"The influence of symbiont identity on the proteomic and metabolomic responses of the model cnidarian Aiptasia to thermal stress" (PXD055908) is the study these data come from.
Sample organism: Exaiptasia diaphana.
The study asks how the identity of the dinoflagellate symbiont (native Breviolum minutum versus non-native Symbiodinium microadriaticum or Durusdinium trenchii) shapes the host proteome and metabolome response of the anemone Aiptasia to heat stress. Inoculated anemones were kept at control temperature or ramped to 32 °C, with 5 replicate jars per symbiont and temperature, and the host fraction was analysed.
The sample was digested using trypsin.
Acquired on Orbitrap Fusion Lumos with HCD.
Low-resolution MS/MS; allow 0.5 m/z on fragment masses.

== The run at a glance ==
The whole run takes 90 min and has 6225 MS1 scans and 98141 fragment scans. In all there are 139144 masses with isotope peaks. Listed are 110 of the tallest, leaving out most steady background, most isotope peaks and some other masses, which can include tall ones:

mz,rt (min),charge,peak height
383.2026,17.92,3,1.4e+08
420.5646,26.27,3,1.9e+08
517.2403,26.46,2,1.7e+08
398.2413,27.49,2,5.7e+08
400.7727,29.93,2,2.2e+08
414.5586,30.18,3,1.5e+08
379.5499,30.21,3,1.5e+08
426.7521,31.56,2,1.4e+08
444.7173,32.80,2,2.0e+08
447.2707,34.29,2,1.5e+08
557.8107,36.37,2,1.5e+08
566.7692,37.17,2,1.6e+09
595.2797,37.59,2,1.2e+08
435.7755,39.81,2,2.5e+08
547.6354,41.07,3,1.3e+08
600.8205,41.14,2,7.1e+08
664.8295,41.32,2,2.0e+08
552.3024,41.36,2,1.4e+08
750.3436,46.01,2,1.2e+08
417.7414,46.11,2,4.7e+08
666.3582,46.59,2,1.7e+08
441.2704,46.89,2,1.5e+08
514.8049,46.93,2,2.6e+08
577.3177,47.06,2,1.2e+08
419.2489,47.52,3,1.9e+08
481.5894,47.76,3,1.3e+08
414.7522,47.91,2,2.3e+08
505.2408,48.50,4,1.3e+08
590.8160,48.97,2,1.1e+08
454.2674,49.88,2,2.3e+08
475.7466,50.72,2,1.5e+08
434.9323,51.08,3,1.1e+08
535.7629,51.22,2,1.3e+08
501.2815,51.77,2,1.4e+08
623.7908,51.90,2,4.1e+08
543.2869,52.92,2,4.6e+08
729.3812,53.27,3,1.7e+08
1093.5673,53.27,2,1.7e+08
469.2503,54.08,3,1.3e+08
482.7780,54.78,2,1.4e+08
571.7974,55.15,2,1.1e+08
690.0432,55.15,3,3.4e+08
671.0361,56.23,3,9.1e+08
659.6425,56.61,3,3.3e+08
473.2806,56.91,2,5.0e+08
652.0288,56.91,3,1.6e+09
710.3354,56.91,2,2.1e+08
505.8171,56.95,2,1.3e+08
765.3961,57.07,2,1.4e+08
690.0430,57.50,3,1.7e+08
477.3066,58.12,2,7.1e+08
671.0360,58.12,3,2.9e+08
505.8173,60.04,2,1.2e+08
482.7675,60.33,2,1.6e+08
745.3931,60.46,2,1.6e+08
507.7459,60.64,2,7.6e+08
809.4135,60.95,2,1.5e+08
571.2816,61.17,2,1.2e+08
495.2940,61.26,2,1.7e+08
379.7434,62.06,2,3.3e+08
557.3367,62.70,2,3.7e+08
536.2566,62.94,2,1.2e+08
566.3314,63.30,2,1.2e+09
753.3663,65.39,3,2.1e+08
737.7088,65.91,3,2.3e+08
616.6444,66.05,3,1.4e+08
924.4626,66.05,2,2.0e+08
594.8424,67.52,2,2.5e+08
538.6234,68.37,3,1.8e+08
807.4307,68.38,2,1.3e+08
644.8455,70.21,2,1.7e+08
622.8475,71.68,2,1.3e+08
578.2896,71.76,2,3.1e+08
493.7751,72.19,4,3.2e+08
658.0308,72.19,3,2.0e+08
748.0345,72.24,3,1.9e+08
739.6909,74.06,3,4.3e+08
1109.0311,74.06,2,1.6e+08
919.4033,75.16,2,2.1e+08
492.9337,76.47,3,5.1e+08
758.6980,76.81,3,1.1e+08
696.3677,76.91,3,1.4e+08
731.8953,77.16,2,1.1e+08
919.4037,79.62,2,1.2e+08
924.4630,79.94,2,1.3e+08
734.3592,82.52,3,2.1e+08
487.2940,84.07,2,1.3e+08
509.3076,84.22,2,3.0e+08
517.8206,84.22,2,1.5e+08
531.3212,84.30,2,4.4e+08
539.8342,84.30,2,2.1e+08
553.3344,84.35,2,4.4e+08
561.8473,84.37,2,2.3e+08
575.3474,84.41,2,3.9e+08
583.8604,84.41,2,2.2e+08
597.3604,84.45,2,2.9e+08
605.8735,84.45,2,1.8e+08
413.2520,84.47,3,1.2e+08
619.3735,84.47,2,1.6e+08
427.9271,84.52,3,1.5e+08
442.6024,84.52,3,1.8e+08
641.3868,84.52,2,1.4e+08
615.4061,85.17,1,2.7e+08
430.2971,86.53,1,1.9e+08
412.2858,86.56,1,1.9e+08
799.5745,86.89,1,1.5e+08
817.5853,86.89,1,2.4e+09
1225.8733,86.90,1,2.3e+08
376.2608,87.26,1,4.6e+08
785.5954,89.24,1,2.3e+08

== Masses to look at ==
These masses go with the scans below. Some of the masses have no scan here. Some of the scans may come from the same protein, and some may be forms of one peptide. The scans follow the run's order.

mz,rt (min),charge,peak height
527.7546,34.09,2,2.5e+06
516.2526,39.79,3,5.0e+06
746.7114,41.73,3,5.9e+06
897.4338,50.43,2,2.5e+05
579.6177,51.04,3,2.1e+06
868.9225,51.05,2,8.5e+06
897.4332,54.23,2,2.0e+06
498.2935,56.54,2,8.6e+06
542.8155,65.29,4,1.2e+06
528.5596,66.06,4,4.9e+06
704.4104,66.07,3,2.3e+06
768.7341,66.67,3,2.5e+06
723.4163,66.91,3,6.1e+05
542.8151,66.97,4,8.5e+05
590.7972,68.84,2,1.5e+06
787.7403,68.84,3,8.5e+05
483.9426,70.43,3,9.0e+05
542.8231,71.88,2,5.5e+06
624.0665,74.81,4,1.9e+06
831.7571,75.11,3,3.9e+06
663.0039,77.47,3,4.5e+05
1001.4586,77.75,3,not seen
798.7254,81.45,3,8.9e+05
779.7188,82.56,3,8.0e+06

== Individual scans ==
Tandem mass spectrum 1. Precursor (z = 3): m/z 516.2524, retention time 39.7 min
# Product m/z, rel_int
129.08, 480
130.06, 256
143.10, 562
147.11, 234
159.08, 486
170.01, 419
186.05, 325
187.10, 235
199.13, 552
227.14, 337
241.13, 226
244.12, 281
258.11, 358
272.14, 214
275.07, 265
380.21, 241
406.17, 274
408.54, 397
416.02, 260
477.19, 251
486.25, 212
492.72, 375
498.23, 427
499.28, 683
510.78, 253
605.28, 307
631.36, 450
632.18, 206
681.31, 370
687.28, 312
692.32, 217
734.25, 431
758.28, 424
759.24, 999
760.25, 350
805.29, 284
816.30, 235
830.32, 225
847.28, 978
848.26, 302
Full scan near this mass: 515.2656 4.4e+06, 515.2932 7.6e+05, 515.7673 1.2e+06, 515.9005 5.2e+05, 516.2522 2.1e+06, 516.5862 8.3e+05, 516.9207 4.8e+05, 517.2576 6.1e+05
Putative IDs:
1. WVNYHLEQAGSSR - 0.99
From: Calponin-homology (CH) domain-containing protein (A0A913YPS9)
Matched peaks: 406.17 is y_4; 477.19 is y_5; 605.28 is y_6; 734.25 is y_7; 847.28 is y_8; 492.72 is y_9++; 631.36 is y_11++; 681.31 is y_12++; 687.28 is b_12++; 244.12 is y_2-H2O; 830.32 is y_8-NH3; 258.11 is a_2; 159.08 is immonium W; 848.26 is y_8 M+1

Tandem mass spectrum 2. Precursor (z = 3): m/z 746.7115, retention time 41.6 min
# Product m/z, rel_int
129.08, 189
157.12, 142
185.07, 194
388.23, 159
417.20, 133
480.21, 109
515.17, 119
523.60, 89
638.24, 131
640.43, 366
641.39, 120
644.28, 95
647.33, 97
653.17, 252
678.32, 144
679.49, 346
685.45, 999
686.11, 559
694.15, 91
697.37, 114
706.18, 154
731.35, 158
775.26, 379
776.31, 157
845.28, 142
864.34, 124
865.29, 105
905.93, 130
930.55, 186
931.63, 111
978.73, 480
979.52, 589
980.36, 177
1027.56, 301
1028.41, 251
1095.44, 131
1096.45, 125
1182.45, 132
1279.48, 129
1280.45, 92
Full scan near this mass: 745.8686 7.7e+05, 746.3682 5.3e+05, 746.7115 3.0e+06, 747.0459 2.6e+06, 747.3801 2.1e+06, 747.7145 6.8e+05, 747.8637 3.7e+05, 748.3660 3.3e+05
Putative IDs:
1. IAPPGTGVEHPSSYNSVQGNVK - 0.90
From: Calponin-homology (CH) domain-containing protein (A0A913YPS9)
Matched peaks: 417.20 is y_4; 644.28 is y_6; 731.35 is y_7; 845.28 is y_8; 1095.44 is y_10; 1182.45 is y_11; 1279.48 is y_12; 640.43 is y_12++; 930.55 is y_18++; 978.73 is y_19++; 653.17 is y_19+++; 1027.56 is y_20++; 685.45 is y_20+++; 185.07 is b_2; 480.21 is b_10++; 697.37 is b_14++; 129.08 is y_1-H2O; 157.12 is a_2; 1280.45 is y_12 M+1

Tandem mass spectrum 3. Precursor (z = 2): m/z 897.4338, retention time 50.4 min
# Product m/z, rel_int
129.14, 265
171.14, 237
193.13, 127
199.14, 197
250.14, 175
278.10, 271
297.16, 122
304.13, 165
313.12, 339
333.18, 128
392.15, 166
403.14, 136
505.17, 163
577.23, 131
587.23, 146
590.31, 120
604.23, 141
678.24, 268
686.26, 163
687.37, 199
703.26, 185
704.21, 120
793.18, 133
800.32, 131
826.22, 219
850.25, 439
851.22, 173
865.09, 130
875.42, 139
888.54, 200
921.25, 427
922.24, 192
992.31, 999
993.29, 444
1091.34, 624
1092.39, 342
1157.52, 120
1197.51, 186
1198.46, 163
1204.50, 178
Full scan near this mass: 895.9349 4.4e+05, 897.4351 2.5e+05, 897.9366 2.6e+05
Putative IDs:
1. VVNYNLVAAGDTDEE[Carbamidomethyl]K - 0.60
2. VVNYNLVAAGDTDE[Carbamidomethyl]EK - 0.05
3. VVNYNLVAAGDTD[Carbamidomethyl]EEK - 0.05
From: Calponin-homology (CH) domain-containing protein (A0A913YPS9), if the peptide is right
Matched peaks under the best match: 333.18 is y_2; 577.23 is y_4; 678.24 is y_5; 793.18 is y_6; 850.25 is y_7; 921.25 is y_8; 992.31 is y_9; 1091.34 is y_10; 1204.50 is y_11; 199.14 is b_2; 313.12 is b_3; 590.31 is b_5; 703.26 is b_6; 686.26 is b_6-NH3; 171.14 is a_2; 888.54 is precursor-H2O++; 851.22 is y_7 M+1; 922.24 is y_8 M+1; 993.29 is y_9 M+1; 1092.39 is y_10 M+1

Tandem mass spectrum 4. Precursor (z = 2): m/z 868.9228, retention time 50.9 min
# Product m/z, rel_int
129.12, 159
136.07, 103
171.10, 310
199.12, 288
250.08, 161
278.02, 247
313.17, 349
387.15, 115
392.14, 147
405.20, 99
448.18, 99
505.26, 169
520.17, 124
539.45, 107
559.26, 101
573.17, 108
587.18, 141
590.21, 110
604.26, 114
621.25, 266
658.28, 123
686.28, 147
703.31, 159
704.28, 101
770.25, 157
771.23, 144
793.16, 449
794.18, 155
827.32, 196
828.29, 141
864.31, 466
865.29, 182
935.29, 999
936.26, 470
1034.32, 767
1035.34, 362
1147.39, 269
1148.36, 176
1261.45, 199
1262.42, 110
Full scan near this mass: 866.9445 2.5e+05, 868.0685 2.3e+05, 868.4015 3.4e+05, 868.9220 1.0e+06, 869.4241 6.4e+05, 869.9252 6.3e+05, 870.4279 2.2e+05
Putative IDs:
1. VVNYNLVAAGDTDEEK - 0.99
From: Calponin-homology (CH) domain-containing protein (A0A913YPS9)
Matched peaks: 405.20 is y_3; 520.17 is y_4; 621.25 is y_5; 793.16 is y_7; 864.31 is y_8; 935.29 is y_9; 1034.32 is y_10; 1147.39 is y_11; 1261.45 is y_12; 770.25 is y_14++; 199.12 is b_2; 313.17 is b_3; 590.21 is b_5; 703.31 is b_6; 129.12 is y_1-H2O; 387.15 is y_3-H2O; 604.26 is y_5-NH3; 573.17 is b_5-NH3; 686.28 is b_6-NH3; 171.10 is a_2; 448.18 is a_4; 136.07 is immonium Y; 794.18 is y_7 M+1; 865.29 is y_8 M+1; 936.26 is y_9 M+1; 1035.34 is y_10 M+1; 1148.36 is y_11 M+1; 1262.42 is y_12 M+1

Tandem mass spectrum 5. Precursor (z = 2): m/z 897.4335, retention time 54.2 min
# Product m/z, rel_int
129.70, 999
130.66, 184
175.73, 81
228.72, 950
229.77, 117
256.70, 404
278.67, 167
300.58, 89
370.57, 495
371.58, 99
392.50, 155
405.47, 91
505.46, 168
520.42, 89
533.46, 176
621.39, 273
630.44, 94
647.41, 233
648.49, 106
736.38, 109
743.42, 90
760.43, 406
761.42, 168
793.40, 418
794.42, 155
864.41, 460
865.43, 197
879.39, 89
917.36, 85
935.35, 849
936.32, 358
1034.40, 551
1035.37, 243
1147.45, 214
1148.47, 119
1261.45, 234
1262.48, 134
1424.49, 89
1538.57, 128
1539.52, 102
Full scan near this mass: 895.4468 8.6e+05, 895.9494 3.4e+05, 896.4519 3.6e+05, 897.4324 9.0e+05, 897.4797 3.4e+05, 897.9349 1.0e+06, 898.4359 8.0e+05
Against scan 4, the neutral mass is about 57.02 Da heavier. Recurring here: scan 4's y_4, y_5, y_7, y_8, y_9, y_10, y_11 and y_12. Moved by the same mass: that scan's b_3 to 370.57, b_5 to 647.41, b_6 to 760.43.
Putative IDs:
1. [Carbamidomethyl]-VVNYNLVAAGDTDEEK - 0.65
From: Calponin-homology (CH) domain-containing protein (A0A913YPS9), if the peptide is right
Matched peaks: 405.47 is y_3; 520.42 is y_4; 621.39 is y_5; 736.38 is y_6; 793.40 is y_7; 864.41 is y_8; 935.35 is y_9; 1034.40 is y_10; 1147.45 is y_11; 1261.45 is y_12; 1424.49 is y_13; 1538.57 is y_14; 370.57 is b_3; 533.46 is b_4; 647.41 is b_5; 760.43 is b_6; 917.36 is y_9-H2O; 630.44 is b_5-NH3; 743.42 is b_6-NH3; 505.46 is a_4; 371.58 is b_3 M+1; 648.49 is b_5 M+1; 761.42 is b_6 M+1; 794.42 is y_7 M+1; 865.43 is y_8 M+1; 936.32 is y_9 M+1; 1035.37 is y_10 M+1; 1148.47 is y_11 M+1; 1262.48 is y_12 M+1; 1539.52 is y_14 M+1

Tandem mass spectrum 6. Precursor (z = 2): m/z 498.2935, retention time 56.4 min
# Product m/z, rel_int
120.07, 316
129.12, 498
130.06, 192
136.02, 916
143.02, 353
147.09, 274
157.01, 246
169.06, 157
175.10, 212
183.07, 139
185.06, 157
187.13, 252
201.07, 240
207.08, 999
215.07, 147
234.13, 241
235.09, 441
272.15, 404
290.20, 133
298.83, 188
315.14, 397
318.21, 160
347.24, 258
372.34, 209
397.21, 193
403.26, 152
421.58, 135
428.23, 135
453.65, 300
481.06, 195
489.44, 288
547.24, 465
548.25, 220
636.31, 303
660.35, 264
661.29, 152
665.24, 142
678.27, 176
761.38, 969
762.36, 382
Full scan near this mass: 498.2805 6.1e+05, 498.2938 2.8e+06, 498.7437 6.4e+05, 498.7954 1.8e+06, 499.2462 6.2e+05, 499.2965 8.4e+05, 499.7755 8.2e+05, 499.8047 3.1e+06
Putative IDs:
1. AYTISILSK - 0.99
From: Calponin-homology (CH) domain-containing protein (A0A913YPS9)
Matched peaks: 147.09 is y_1; 234.13 is y_2; 347.24 is y_3; 547.24 is y_5; 660.35 is y_6; 761.38 is y_7; 235.09 is b_2; 129.12 is y_1-H2O; 207.08 is a_2; 489.44 is precursor-H2O++; 136.02 is immonium Y; 548.25 is y_5 M+1

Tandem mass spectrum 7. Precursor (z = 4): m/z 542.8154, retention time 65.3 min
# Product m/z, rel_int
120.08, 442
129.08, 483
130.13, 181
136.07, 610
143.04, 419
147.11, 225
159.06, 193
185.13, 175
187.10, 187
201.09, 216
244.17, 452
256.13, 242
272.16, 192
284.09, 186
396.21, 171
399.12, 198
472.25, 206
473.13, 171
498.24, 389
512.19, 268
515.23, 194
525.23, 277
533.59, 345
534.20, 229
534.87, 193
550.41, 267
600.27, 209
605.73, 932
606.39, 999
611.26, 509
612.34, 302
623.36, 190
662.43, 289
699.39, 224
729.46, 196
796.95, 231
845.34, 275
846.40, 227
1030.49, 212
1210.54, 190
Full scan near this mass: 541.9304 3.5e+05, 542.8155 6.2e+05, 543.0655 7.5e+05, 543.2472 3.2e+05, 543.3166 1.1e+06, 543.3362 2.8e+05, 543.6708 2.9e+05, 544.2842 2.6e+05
Putative IDs:
1. KIGAQIYALPE[Carbamidomethyl]DLVEVKPK - 0.35
2. KIGAQIYALPED[Carbamidomethyl]LVEVKPK - 0.35
From: Calponin-homology (CH) domain-containing protein (A0A913YPS9), if the peptide is right
Matched peaks under the best match: 147.11 is y_1; 244.17 is y_2; 600.27 is y_5; 699.39 is y_6; 1210.54 is y_10; 605.73 is y_10++; 662.43 is y_11++; 498.24 is b_5; 611.26 is b_6; 845.34 is b_8; 129.08 is y_1-H2O; 136.07 is immonium Y

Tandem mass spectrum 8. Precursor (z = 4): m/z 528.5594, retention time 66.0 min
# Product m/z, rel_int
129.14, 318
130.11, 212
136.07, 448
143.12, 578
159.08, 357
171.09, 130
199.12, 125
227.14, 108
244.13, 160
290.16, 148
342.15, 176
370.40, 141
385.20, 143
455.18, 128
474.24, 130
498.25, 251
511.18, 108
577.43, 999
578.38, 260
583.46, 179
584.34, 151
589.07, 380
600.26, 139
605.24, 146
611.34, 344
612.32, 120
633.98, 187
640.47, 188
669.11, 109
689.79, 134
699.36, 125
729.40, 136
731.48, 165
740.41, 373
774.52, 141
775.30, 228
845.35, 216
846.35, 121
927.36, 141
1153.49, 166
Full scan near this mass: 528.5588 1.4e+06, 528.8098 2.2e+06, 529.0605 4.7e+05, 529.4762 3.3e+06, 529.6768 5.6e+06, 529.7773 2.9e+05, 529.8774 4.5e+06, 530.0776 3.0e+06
Putative IDs:
1. KIGAQIYALPEDLVEVKPK - 0.99
From: Calponin-homology (CH) domain-containing protein (A0A913YPS9)
Matched peaks: 244.13 is y_2; 600.26 is y_5; 699.36 is y_6; 927.36 is y_8; 1153.49 is y_10; 577.43 is y_10++; 385.20 is y_10+++; 633.98 is y_11++; 669.11 is y_12++; 605.24 is y_16+++; 370.40 is b_4; 498.25 is b_5; 611.34 is b_6; 774.52 is b_7; 845.35 is b_8; 129.14 is y_1-H2O; 342.15 is a_4; 136.07 is immonium Y; 612.32 is b_6 M+1; 846.35 is b_8 M+1

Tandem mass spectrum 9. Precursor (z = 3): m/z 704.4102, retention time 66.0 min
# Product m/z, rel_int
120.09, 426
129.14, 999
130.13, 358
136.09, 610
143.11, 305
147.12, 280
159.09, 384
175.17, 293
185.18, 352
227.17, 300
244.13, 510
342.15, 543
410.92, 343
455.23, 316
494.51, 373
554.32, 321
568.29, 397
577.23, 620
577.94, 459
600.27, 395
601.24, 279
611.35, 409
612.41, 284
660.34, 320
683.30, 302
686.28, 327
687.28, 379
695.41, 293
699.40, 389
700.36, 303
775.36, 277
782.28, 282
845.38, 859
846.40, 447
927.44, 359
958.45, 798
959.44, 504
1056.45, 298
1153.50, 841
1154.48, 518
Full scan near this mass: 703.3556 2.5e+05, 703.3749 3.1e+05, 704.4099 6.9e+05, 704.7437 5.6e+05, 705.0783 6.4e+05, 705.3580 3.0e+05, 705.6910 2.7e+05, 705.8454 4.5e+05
Same neutral mass as scan 8, at another charge and at about the same time. The peaks in common include that scan's b_6, b_8, y_2, y_5, y_6, y_8, y_10 and y_10++.
Putative IDs:
1. KIGAQIYALPEDLVEVKPK - 0.99
From: Calponin-homology (CH) domain-containing protein (A0A913YPS9)
Matched peaks: 147.12 is y_1; 244.13 is y_2; 600.27 is y_5; 699.40 is y_6; 927.44 is y_8; 1056.45 is y_9; 1153.50 is y_10; 577.23 is y_10++; 611.35 is b_6; 845.38 is b_8; 958.45 is b_9; 136.09 is immonium Y; 846.40 is b_8 M+1; 959.44 is b_9 M+1; 1154.48 is y_10 M+1

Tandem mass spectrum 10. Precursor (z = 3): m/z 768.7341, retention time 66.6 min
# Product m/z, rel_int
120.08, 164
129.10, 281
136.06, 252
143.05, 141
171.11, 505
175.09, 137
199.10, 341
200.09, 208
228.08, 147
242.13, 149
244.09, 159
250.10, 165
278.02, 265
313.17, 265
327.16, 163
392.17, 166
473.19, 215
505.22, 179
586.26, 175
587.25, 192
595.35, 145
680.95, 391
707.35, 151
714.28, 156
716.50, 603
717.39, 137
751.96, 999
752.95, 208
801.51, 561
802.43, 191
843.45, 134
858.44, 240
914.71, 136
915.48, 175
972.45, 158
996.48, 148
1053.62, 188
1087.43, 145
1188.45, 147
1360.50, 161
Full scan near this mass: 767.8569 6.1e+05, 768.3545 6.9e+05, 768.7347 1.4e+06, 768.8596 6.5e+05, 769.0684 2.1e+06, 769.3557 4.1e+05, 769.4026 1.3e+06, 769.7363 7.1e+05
Relative to scan 4, this peptide measures about 567.35 Da heavier. The peaks in common include that scan's b_2 and b_3. Moved by the same mass, divided by the ion's charge: that scan's y_3 to 972.45 (y_8 here), y_4 to 1087.43 (y_9 here), y_5 to 1188.45 (y_10 here), y_7 to 1360.50 (y_12 here), y_14++ to 1053.62 (y_19++ here).
Putative IDs:
1. VVNYNLVAAGDTDEEKLLNAR - 0.99
From: Calponin-homology (CH) domain-containing protein (A0A913YPS9)
Matched peaks: 175.09 is y_1; 473.19 is y_4; 586.26 is y_5; 714.28 is y_6; 843.45 is y_7; 972.45 is y_8; 1087.43 is y_9; 1188.45 is y_10; 1360.50 is y_12; 680.95 is y_12++; 716.50 is y_13++; 751.96 is y_14++; 801.51 is y_15++; 858.44 is y_16++; 996.48 is y_18++; 1053.62 is y_19++; 199.10 is b_2; 313.17 is b_3; 228.08 is y_2-H2O; 707.35 is y_13-H2O++; 171.11 is a_2; 136.06 is immonium Y

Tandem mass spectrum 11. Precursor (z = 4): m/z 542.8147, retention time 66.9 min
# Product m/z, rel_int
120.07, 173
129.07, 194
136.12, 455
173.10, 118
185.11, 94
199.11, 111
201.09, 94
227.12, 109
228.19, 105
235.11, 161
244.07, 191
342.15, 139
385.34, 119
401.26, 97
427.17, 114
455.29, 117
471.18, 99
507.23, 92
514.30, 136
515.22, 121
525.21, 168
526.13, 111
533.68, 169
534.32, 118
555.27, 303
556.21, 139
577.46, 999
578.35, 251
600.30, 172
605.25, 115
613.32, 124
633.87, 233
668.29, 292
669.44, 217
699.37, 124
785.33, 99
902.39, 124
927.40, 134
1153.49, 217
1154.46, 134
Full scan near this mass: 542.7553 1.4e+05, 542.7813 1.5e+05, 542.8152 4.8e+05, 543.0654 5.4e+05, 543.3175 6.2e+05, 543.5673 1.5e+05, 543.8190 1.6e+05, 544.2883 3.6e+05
Putative IDs:
1. [Carbamidomethyl]-KIGAQIYALPEDLVEVKPK - 0.40
From: Calponin-homology (CH) domain-containing protein (A0A913YPS9), if the peptide is right
Matched peaks: 244.07 is y_2; 471.18 is y_4; 600.30 is y_5; 699.37 is y_6; 927.40 is y_8; 1153.49 is y_10; 577.46 is y_10++; 385.34 is y_10+++; 633.87 is y_11++; 605.25 is y_16+++; 427.17 is b_4; 555.27 is b_5; 668.29 is b_6; 902.39 is b_8; 785.33 is b_14++; 129.07 is y_1-H2O; 136.12 is immonium Y; 556.21 is b_5 M+1; 1154.46 is y_10 M+1

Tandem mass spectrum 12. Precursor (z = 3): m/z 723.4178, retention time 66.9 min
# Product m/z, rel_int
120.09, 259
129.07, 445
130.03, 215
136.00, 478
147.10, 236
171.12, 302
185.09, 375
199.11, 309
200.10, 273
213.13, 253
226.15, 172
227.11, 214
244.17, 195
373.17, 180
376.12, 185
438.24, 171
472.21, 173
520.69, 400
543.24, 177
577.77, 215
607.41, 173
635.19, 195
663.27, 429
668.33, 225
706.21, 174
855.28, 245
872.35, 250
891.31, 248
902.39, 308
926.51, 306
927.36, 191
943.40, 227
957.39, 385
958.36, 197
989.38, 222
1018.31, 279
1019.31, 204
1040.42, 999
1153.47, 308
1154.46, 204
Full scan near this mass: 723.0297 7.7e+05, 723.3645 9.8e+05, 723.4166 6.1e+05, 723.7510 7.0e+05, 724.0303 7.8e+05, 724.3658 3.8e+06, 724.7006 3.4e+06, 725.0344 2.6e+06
Putative IDs: unidentified

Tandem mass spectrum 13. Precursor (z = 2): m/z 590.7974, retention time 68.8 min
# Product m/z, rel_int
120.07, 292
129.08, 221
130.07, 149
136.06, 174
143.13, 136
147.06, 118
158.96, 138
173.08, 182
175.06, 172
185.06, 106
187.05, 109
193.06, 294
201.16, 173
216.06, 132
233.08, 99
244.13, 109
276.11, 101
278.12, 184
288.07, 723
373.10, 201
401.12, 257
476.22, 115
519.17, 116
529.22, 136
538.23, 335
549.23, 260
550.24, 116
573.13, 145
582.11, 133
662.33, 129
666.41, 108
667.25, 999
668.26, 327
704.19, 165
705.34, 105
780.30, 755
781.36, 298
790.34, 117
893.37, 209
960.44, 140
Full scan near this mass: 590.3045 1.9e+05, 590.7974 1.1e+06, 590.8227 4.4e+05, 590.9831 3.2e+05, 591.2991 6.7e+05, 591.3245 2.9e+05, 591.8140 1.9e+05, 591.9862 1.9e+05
Putative IDs:
1. DGDLIESYIR - 0.99
From: UMP-CMP kinase (A0A913X6S0)
Matched peaks: 175.06 is y_1; 538.23 is y_4; 667.25 is y_5; 780.30 is y_6; 173.08 is b_2; 401.12 is b_4; 373.10 is a_4; 288.07 is b_3 or y_2; 893.37 is b_8 or y_7; 136.06 is immonium Y; 668.26 is y_5 M+1; 781.36 is y_6 M+1

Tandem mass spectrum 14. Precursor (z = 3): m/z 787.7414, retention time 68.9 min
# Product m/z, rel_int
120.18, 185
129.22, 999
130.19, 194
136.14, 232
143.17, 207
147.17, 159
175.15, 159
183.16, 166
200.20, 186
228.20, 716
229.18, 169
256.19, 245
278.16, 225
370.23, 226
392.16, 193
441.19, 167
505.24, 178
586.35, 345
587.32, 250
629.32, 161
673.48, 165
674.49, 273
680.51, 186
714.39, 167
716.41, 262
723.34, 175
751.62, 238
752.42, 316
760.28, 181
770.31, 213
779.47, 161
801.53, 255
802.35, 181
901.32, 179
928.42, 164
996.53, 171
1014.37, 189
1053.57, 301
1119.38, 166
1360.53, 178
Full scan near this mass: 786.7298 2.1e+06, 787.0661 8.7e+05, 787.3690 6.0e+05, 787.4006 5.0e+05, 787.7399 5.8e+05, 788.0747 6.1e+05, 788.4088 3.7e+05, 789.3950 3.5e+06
Putative IDs:
1. [Carbamidomethyl]-VVNYNLVAAGDTDEEKLLNAR - 0.35
From: Calponin-homology (CH) domain-containing protein (A0A913YPS9), if the peptide is right
Matched peaks: 175.15 is y_1; 586.35 is y_5; 714.39 is y_6; 1360.53 is y_12; 716.41 is y_13++; 801.53 is y_15++; 996.53 is y_18++; 1053.57 is y_19++; 256.19 is b_2; 370.23 is b_3; 129.22 is a_1; 228.20 is a_2; 505.24 is a_4; 760.28 is b_6 or b_14++; 136.14 is immonium Y

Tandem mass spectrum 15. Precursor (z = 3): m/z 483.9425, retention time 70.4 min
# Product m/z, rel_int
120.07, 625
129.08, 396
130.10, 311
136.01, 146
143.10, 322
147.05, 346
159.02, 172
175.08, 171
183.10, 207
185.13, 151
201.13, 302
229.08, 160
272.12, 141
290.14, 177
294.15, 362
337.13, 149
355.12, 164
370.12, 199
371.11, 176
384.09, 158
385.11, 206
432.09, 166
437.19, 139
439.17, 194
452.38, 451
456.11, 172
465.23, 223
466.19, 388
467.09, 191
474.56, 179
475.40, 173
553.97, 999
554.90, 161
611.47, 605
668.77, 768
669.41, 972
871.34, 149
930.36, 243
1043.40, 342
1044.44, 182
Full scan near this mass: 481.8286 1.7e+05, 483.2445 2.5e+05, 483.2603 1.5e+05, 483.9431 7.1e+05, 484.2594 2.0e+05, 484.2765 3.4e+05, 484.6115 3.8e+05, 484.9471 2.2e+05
Putative IDs:
1. IDDLRPYGLLFK - 0.99
From: Ubiquitin-like domain-containing protein (A0A913XB33)
Matched peaks: 147.05 is y_1; 294.15 is y_2; 553.97 is y_9++; 611.47 is y_10++; 668.77 is y_11++; 229.08 is b_2; 437.19 is b_7++; 930.36 is b_8; 466.19 is b_8++; 1043.40 is b_9; 129.08 is y_1-H2O; 439.17 is b_4-H2O; 201.13 is a_2; 120.07 is immonium F; 136.01 is immonium Y; 1044.44 is b_9 M+1

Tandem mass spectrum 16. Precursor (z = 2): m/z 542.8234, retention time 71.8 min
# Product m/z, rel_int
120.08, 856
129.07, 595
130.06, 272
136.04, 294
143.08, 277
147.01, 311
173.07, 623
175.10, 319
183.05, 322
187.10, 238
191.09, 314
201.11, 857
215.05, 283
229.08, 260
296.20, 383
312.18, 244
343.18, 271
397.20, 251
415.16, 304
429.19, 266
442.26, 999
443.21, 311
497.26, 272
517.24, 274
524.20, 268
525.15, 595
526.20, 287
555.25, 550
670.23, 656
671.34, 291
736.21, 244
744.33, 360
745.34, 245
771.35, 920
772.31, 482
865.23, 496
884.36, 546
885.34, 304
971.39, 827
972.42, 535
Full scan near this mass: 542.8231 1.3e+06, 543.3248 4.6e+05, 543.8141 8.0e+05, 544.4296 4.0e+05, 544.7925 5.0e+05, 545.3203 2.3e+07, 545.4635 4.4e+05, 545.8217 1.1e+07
Putative IDs:
1. ISLTDIPGLR - 0.99
From: Calponin-homology (CH) domain-containing protein (A0A913YPS9)
Matched peaks: 175.10 is y_1; 442.26 is y_4; 555.25 is y_5; 670.23 is y_6; 771.35 is y_7; 884.36 is y_8; 971.39 is y_9; 201.11 is b_2; 415.16 is b_4; 183.05 is b_2-H2O; 296.20 is b_3-H2O; 397.20 is b_4-H2O; 173.07 is a_2; 443.21 is y_4 M+1; 671.34 is y_6 M+1; 772.31 is y_7 M+1; 885.34 is y_8 M+1; 972.42 is y_9 M+1

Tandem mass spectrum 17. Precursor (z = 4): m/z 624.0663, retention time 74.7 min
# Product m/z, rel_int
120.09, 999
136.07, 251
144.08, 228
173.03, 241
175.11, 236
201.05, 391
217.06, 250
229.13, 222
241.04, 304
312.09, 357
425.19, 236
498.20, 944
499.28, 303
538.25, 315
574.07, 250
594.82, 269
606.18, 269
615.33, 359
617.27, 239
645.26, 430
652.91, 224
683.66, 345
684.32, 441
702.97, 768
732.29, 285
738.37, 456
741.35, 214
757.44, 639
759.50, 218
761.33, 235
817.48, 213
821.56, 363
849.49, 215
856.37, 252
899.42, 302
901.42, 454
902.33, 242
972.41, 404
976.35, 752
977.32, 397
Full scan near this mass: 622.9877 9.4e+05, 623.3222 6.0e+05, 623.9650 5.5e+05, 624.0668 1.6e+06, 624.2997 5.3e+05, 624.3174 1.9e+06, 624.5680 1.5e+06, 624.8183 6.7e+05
Putative IDs:
1. RINNFSEDITDSEAYSILLHR - 0.99
From: Calponin-homology (CH) domain-containing protein (A0A913YPS9)
Matched peaks: 175.11 is y_1; 312.09 is y_2; 425.19 is y_3; 538.25 is y_4; 738.37 is y_6; 901.42 is y_7; 972.41 is y_8; 594.82 is y_10++; 702.97 is y_12++; 759.50 is y_13++; 498.20 is b_4; 645.26 is b_5; 732.29 is b_6; 976.35 is b_8; 761.33 is b_13++; 617.27 is a_5 or y_16+++; 120.09 is immonium F; 136.07 is immonium Y; 499.28 is b_4 M+1; 902.33 is y_7 M+1; 977.32 is b_8 M+1

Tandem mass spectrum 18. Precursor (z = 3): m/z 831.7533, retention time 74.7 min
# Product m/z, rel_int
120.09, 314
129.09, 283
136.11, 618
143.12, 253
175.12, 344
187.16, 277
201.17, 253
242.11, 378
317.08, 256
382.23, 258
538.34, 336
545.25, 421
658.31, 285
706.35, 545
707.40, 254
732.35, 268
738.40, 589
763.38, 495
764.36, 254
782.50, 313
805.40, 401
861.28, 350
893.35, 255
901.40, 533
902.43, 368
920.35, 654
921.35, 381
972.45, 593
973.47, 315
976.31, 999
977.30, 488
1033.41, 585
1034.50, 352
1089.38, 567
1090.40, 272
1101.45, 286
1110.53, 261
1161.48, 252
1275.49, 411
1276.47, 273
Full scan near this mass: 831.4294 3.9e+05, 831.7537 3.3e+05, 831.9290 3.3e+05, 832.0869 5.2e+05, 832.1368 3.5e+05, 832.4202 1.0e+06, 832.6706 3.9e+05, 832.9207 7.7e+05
The same neutral mass as scan 17, at another charge and at about the same time. Shared peaks include that scan's b_6, b_8, y_1, y_4, y_6, y_7 and y_8.
Putative IDs:
1. RINNFSEDITDSEAYSILLHR - 0.99
From: Calponin-homology (CH) domain-containing protein (A0A913YPS9)
Matched peaks: 175.12 is y_1; 538.34 is y_4; 738.40 is y_6; 901.40 is y_7; 972.45 is y_8; 1101.45 is y_9; 732.35 is b_6; 861.28 is b_7; 976.31 is b_8; 1089.38 is b_9; 129.09 is a_1; 242.11 is a_2; 545.25 is b_9++ or y_14+++; 120.09 is immonium F; 136.11 is immonium Y; 902.43 is y_7 M+1; 973.47 is y_8 M+1; 977.30 is b_8 M+1; 1090.40 is b_9 M+1

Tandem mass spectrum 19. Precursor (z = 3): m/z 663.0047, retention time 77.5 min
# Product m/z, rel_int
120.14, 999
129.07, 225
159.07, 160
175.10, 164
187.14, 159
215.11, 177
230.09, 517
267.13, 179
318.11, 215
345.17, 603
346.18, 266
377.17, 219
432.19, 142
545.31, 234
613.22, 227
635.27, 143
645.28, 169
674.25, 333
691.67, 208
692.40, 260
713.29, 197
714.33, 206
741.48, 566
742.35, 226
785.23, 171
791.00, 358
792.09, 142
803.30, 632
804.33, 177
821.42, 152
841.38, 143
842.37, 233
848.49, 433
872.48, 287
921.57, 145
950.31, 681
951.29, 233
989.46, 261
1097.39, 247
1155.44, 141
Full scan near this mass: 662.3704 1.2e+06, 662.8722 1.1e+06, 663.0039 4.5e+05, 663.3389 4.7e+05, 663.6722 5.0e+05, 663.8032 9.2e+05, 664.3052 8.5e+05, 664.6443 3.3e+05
Putative IDs:
1. GSFDVVNLDADKIYQFR - 0.99
From: Hemicentin-1-like (A0A913XQK7)
Matched peaks: 175.10 is y_1; 613.22 is y_4; 1155.44 is y_9; 635.27 is y_10++; 691.67 is y_11++; 741.48 is y_12++; 791.00 is y_13++; 848.49 is y_14++; 432.19 is y_3-H2O; 120.14 is immonium F

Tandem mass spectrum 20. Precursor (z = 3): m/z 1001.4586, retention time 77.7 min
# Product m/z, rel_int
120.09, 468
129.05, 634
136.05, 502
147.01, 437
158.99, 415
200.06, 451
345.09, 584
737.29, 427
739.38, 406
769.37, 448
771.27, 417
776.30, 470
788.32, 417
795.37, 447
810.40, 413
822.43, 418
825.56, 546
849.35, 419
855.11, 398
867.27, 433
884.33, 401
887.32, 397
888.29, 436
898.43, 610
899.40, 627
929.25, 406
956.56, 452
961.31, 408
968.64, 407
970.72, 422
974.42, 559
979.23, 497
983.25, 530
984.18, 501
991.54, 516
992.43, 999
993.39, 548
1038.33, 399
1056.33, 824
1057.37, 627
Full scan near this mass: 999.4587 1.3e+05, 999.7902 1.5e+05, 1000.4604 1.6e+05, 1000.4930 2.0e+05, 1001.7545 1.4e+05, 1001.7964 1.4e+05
Putative IDs:
1. QVEVDGQQC[Carbamidomethyl]M[Oxidation]LEILDTAGTEQFTAM[Oxidation]R - 0.60
From: small monomeric GTPase (A0A913X2Q2), if the peptide is right
Matched peaks: 769.37 is y_6; 898.43 is y_7; 1056.33 is y_9; 884.33 is b_8; 888.29 is b_15++; 974.42 is b_17++; 200.06 is a_2; 120.09 is immonium F; 1057.37 is y_9 M+1

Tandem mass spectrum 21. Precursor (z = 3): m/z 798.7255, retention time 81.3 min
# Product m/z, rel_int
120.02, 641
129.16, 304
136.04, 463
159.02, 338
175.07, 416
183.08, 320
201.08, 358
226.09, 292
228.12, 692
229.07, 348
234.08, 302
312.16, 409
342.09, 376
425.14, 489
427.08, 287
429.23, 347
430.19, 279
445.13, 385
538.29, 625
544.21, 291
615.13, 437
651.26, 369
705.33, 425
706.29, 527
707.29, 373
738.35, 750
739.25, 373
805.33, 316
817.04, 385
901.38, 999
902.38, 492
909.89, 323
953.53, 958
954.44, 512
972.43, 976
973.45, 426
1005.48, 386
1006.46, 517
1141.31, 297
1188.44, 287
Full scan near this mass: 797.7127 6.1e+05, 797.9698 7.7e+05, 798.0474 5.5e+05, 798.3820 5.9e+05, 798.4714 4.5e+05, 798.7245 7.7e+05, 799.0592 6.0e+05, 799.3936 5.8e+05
Against scan 17, the neutral mass is about 99.08 Da lighter. The peaks in common include that scan's y_1, y_2, y_3, y_4, y_6, y_7 and y_8.
Putative IDs:
1. INNFSE[Carbamidomethyl]DITDSEAYSILLHR - 0.55
2. INNFSED[Carbamidomethyl]ITDSEAYSILLHR - 0.10
3. INNFSEDITD[Carbamidomethyl]SEAYSILLHR - 0.10
From: Calponin-homology (CH) domain-containing protein (A0A913YPS9), if the peptide is right
Matched peaks under the best match: 175.07 is y_1; 312.16 is y_2; 425.14 is y_3; 538.29 is y_4; 651.26 is y_5; 738.35 is y_6; 901.38 is y_7; 972.43 is y_8; 817.04 is y_14++; 909.89 is y_15++; 953.53 is y_16++; 1141.31 is y_19++; 228.12 is b_2; 342.09 is b_3; 1188.44 is b_10-H2O or y_10; 120.02 is immonium F; 136.04 is immonium Y; 739.25 is y_6 M+1; 902.38 is y_7 M+1; 973.45 is y_8 M+1

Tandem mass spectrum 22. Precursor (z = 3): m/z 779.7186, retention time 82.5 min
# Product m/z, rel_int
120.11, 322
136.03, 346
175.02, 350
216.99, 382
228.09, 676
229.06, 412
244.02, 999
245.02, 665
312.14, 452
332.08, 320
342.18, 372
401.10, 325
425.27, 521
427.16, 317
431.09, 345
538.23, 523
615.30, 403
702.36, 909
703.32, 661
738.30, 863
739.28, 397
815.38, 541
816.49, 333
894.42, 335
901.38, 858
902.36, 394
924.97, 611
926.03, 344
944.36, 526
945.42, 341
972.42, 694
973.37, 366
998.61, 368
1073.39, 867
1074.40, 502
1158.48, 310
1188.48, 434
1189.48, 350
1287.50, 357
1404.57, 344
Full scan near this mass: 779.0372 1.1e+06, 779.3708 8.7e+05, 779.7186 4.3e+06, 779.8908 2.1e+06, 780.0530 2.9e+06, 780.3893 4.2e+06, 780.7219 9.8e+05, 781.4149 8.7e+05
Against scan 17, this peptide measures about 156.10 Da lighter. Shared peaks include that scan's y_1, y_2, y_3, y_4, y_6, y_7 and y_8. Shifted by that mass: scan 17's b_4 to 342.18 (b_3 here).
Putative IDs:
1. INNFSEDITDSEAYSILLHR - 0.99
From: Calponin-homology (CH) domain-containing protein (A0A913YPS9)
Matched peaks: 175.02 is y_1; 312.14 is y_2; 425.27 is y_3; 538.23 is y_4; 738.30 is y_6; 901.38 is y_7; 972.42 is y_8; 1188.48 is y_10; 1404.57 is y_12; 924.97 is y_16++; 998.61 is y_17++; 228.09 is b_2; 342.18 is b_3; 120.11 is immonium F; 136.03 is immonium Y; 739.28 is y_6 M+1; 902.36 is y_7 M+1; 973.37 is y_8 M+1; 1189.48 is y_10 M+1

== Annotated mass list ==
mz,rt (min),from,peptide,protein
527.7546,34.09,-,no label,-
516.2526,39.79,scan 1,WVNYHLEQAGSSR,Calponin-homology (CH) domain-containing protein (A0A913YPS9)
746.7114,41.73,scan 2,IAPPGTGVEHPSSYNSVQGNVK,Calponin-homology (CH) domain-containing protein (A0A913YPS9)
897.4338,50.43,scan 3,VVNYNLVAAGDTDEE[Carbamidomethyl]K (uncertain),"Calponin-homology (CH) domain-containing protein (A0A913YPS9), if the peptide is right"
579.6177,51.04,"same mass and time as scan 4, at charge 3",VVNYNLVAAGDTDEEK,Calponin-homology (CH) domain-containing protein (A0A913YPS9)
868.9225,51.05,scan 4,VVNYNLVAAGDTDEEK,Calponin-homology (CH) domain-containing protein (A0A913YPS9)
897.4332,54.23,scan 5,[Carbamidomethyl]-VVNYNLVAAGDTDEEK (uncertain),"Calponin-homology (CH) domain-containing protein (A0A913YPS9), if the peptide is right"
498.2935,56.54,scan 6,AYTISILSK,Calponin-homology (CH) domain-containing protein (A0A913YPS9)
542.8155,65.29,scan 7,KIGAQIYALPE[Carbamidomethyl]DLVEVKPK (only a guess),"Calponin-homology (CH) domain-containing protein (A0A913YPS9), if the peptide is right"
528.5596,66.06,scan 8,KIGAQIYALPEDLVEVKPK,Calponin-homology (CH) domain-containing protein (A0A913YPS9)
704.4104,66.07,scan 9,KIGAQIYALPEDLVEVKPK,Calponin-homology (CH) domain-containing protein (A0A913YPS9)
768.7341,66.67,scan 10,VVNYNLVAAGDTDEEKLLNAR,Calponin-homology (CH) domain-containing protein (A0A913YPS9)
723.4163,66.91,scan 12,no label,-
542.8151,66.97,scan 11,[Carbamidomethyl]-KIGAQIYALPEDLVEVKPK (only a guess),"Calponin-homology (CH) domain-containing protein (A0A913YPS9), if the peptide is right"
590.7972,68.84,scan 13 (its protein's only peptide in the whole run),DGDLIESYIR,UMP-CMP kinase (A0A913X6S0) (rests on one peptide)
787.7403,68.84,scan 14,[Carbamidomethyl]-VVNYNLVAAGDTDEEKLLNAR (only a guess),"Calponin-homology (CH) domain-containing protein (A0A913YPS9), if the peptide is right"
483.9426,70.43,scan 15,IDDLRPYGLLFK,Ubiquitin-like domain-containing protein (A0A913XB33)
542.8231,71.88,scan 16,ISLTDIPGLR,Calponin-homology (CH) domain-containing protein (A0A913YPS9)
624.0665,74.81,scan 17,RINNFSEDITDSEAYSILLHR,Calponin-homology (CH) domain-containing protein (A0A913YPS9)
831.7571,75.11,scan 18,RINNFSEDITDSEAYSILLHR,Calponin-homology (CH) domain-containing protein (A0A913YPS9)
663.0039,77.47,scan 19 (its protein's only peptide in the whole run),GSFDVVNLDADKIYQFR,Hemicentin-1-like (A0A913XQK7) (rests on one peptide)
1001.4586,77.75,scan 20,QVEVDGQQC[Carbamidomethyl]M[Oxidation]LEILDTAGTEQFTAM[Oxidation]R (uncertain),"small monomeric GTPase (A0A913X2Q2), if the peptide is right"
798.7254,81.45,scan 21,INNFSE[Carbamidomethyl]DITDSEAYSILLHR (uncertain),"Calponin-homology (CH) domain-containing protein (A0A913YPS9), if the peptide is right"
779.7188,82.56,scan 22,INNFSEDITDSEAYSILLHR,Calponin-homology (CH) domain-containing protein (A0A913YPS9)

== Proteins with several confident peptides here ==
- Scans 1, 2, 4, 6, 8, 9, 10, 16, 17, 18 and 22: 9 peptides of Calponin-homology (CH) domain-containing protein (A0A913YPS9). These scans cover residues 75-84, 108-163, 275-283, 339-359 and 367-385 of its 413 residues. Scans 3, 5, 7, 11, 14 and 21 may belong here too.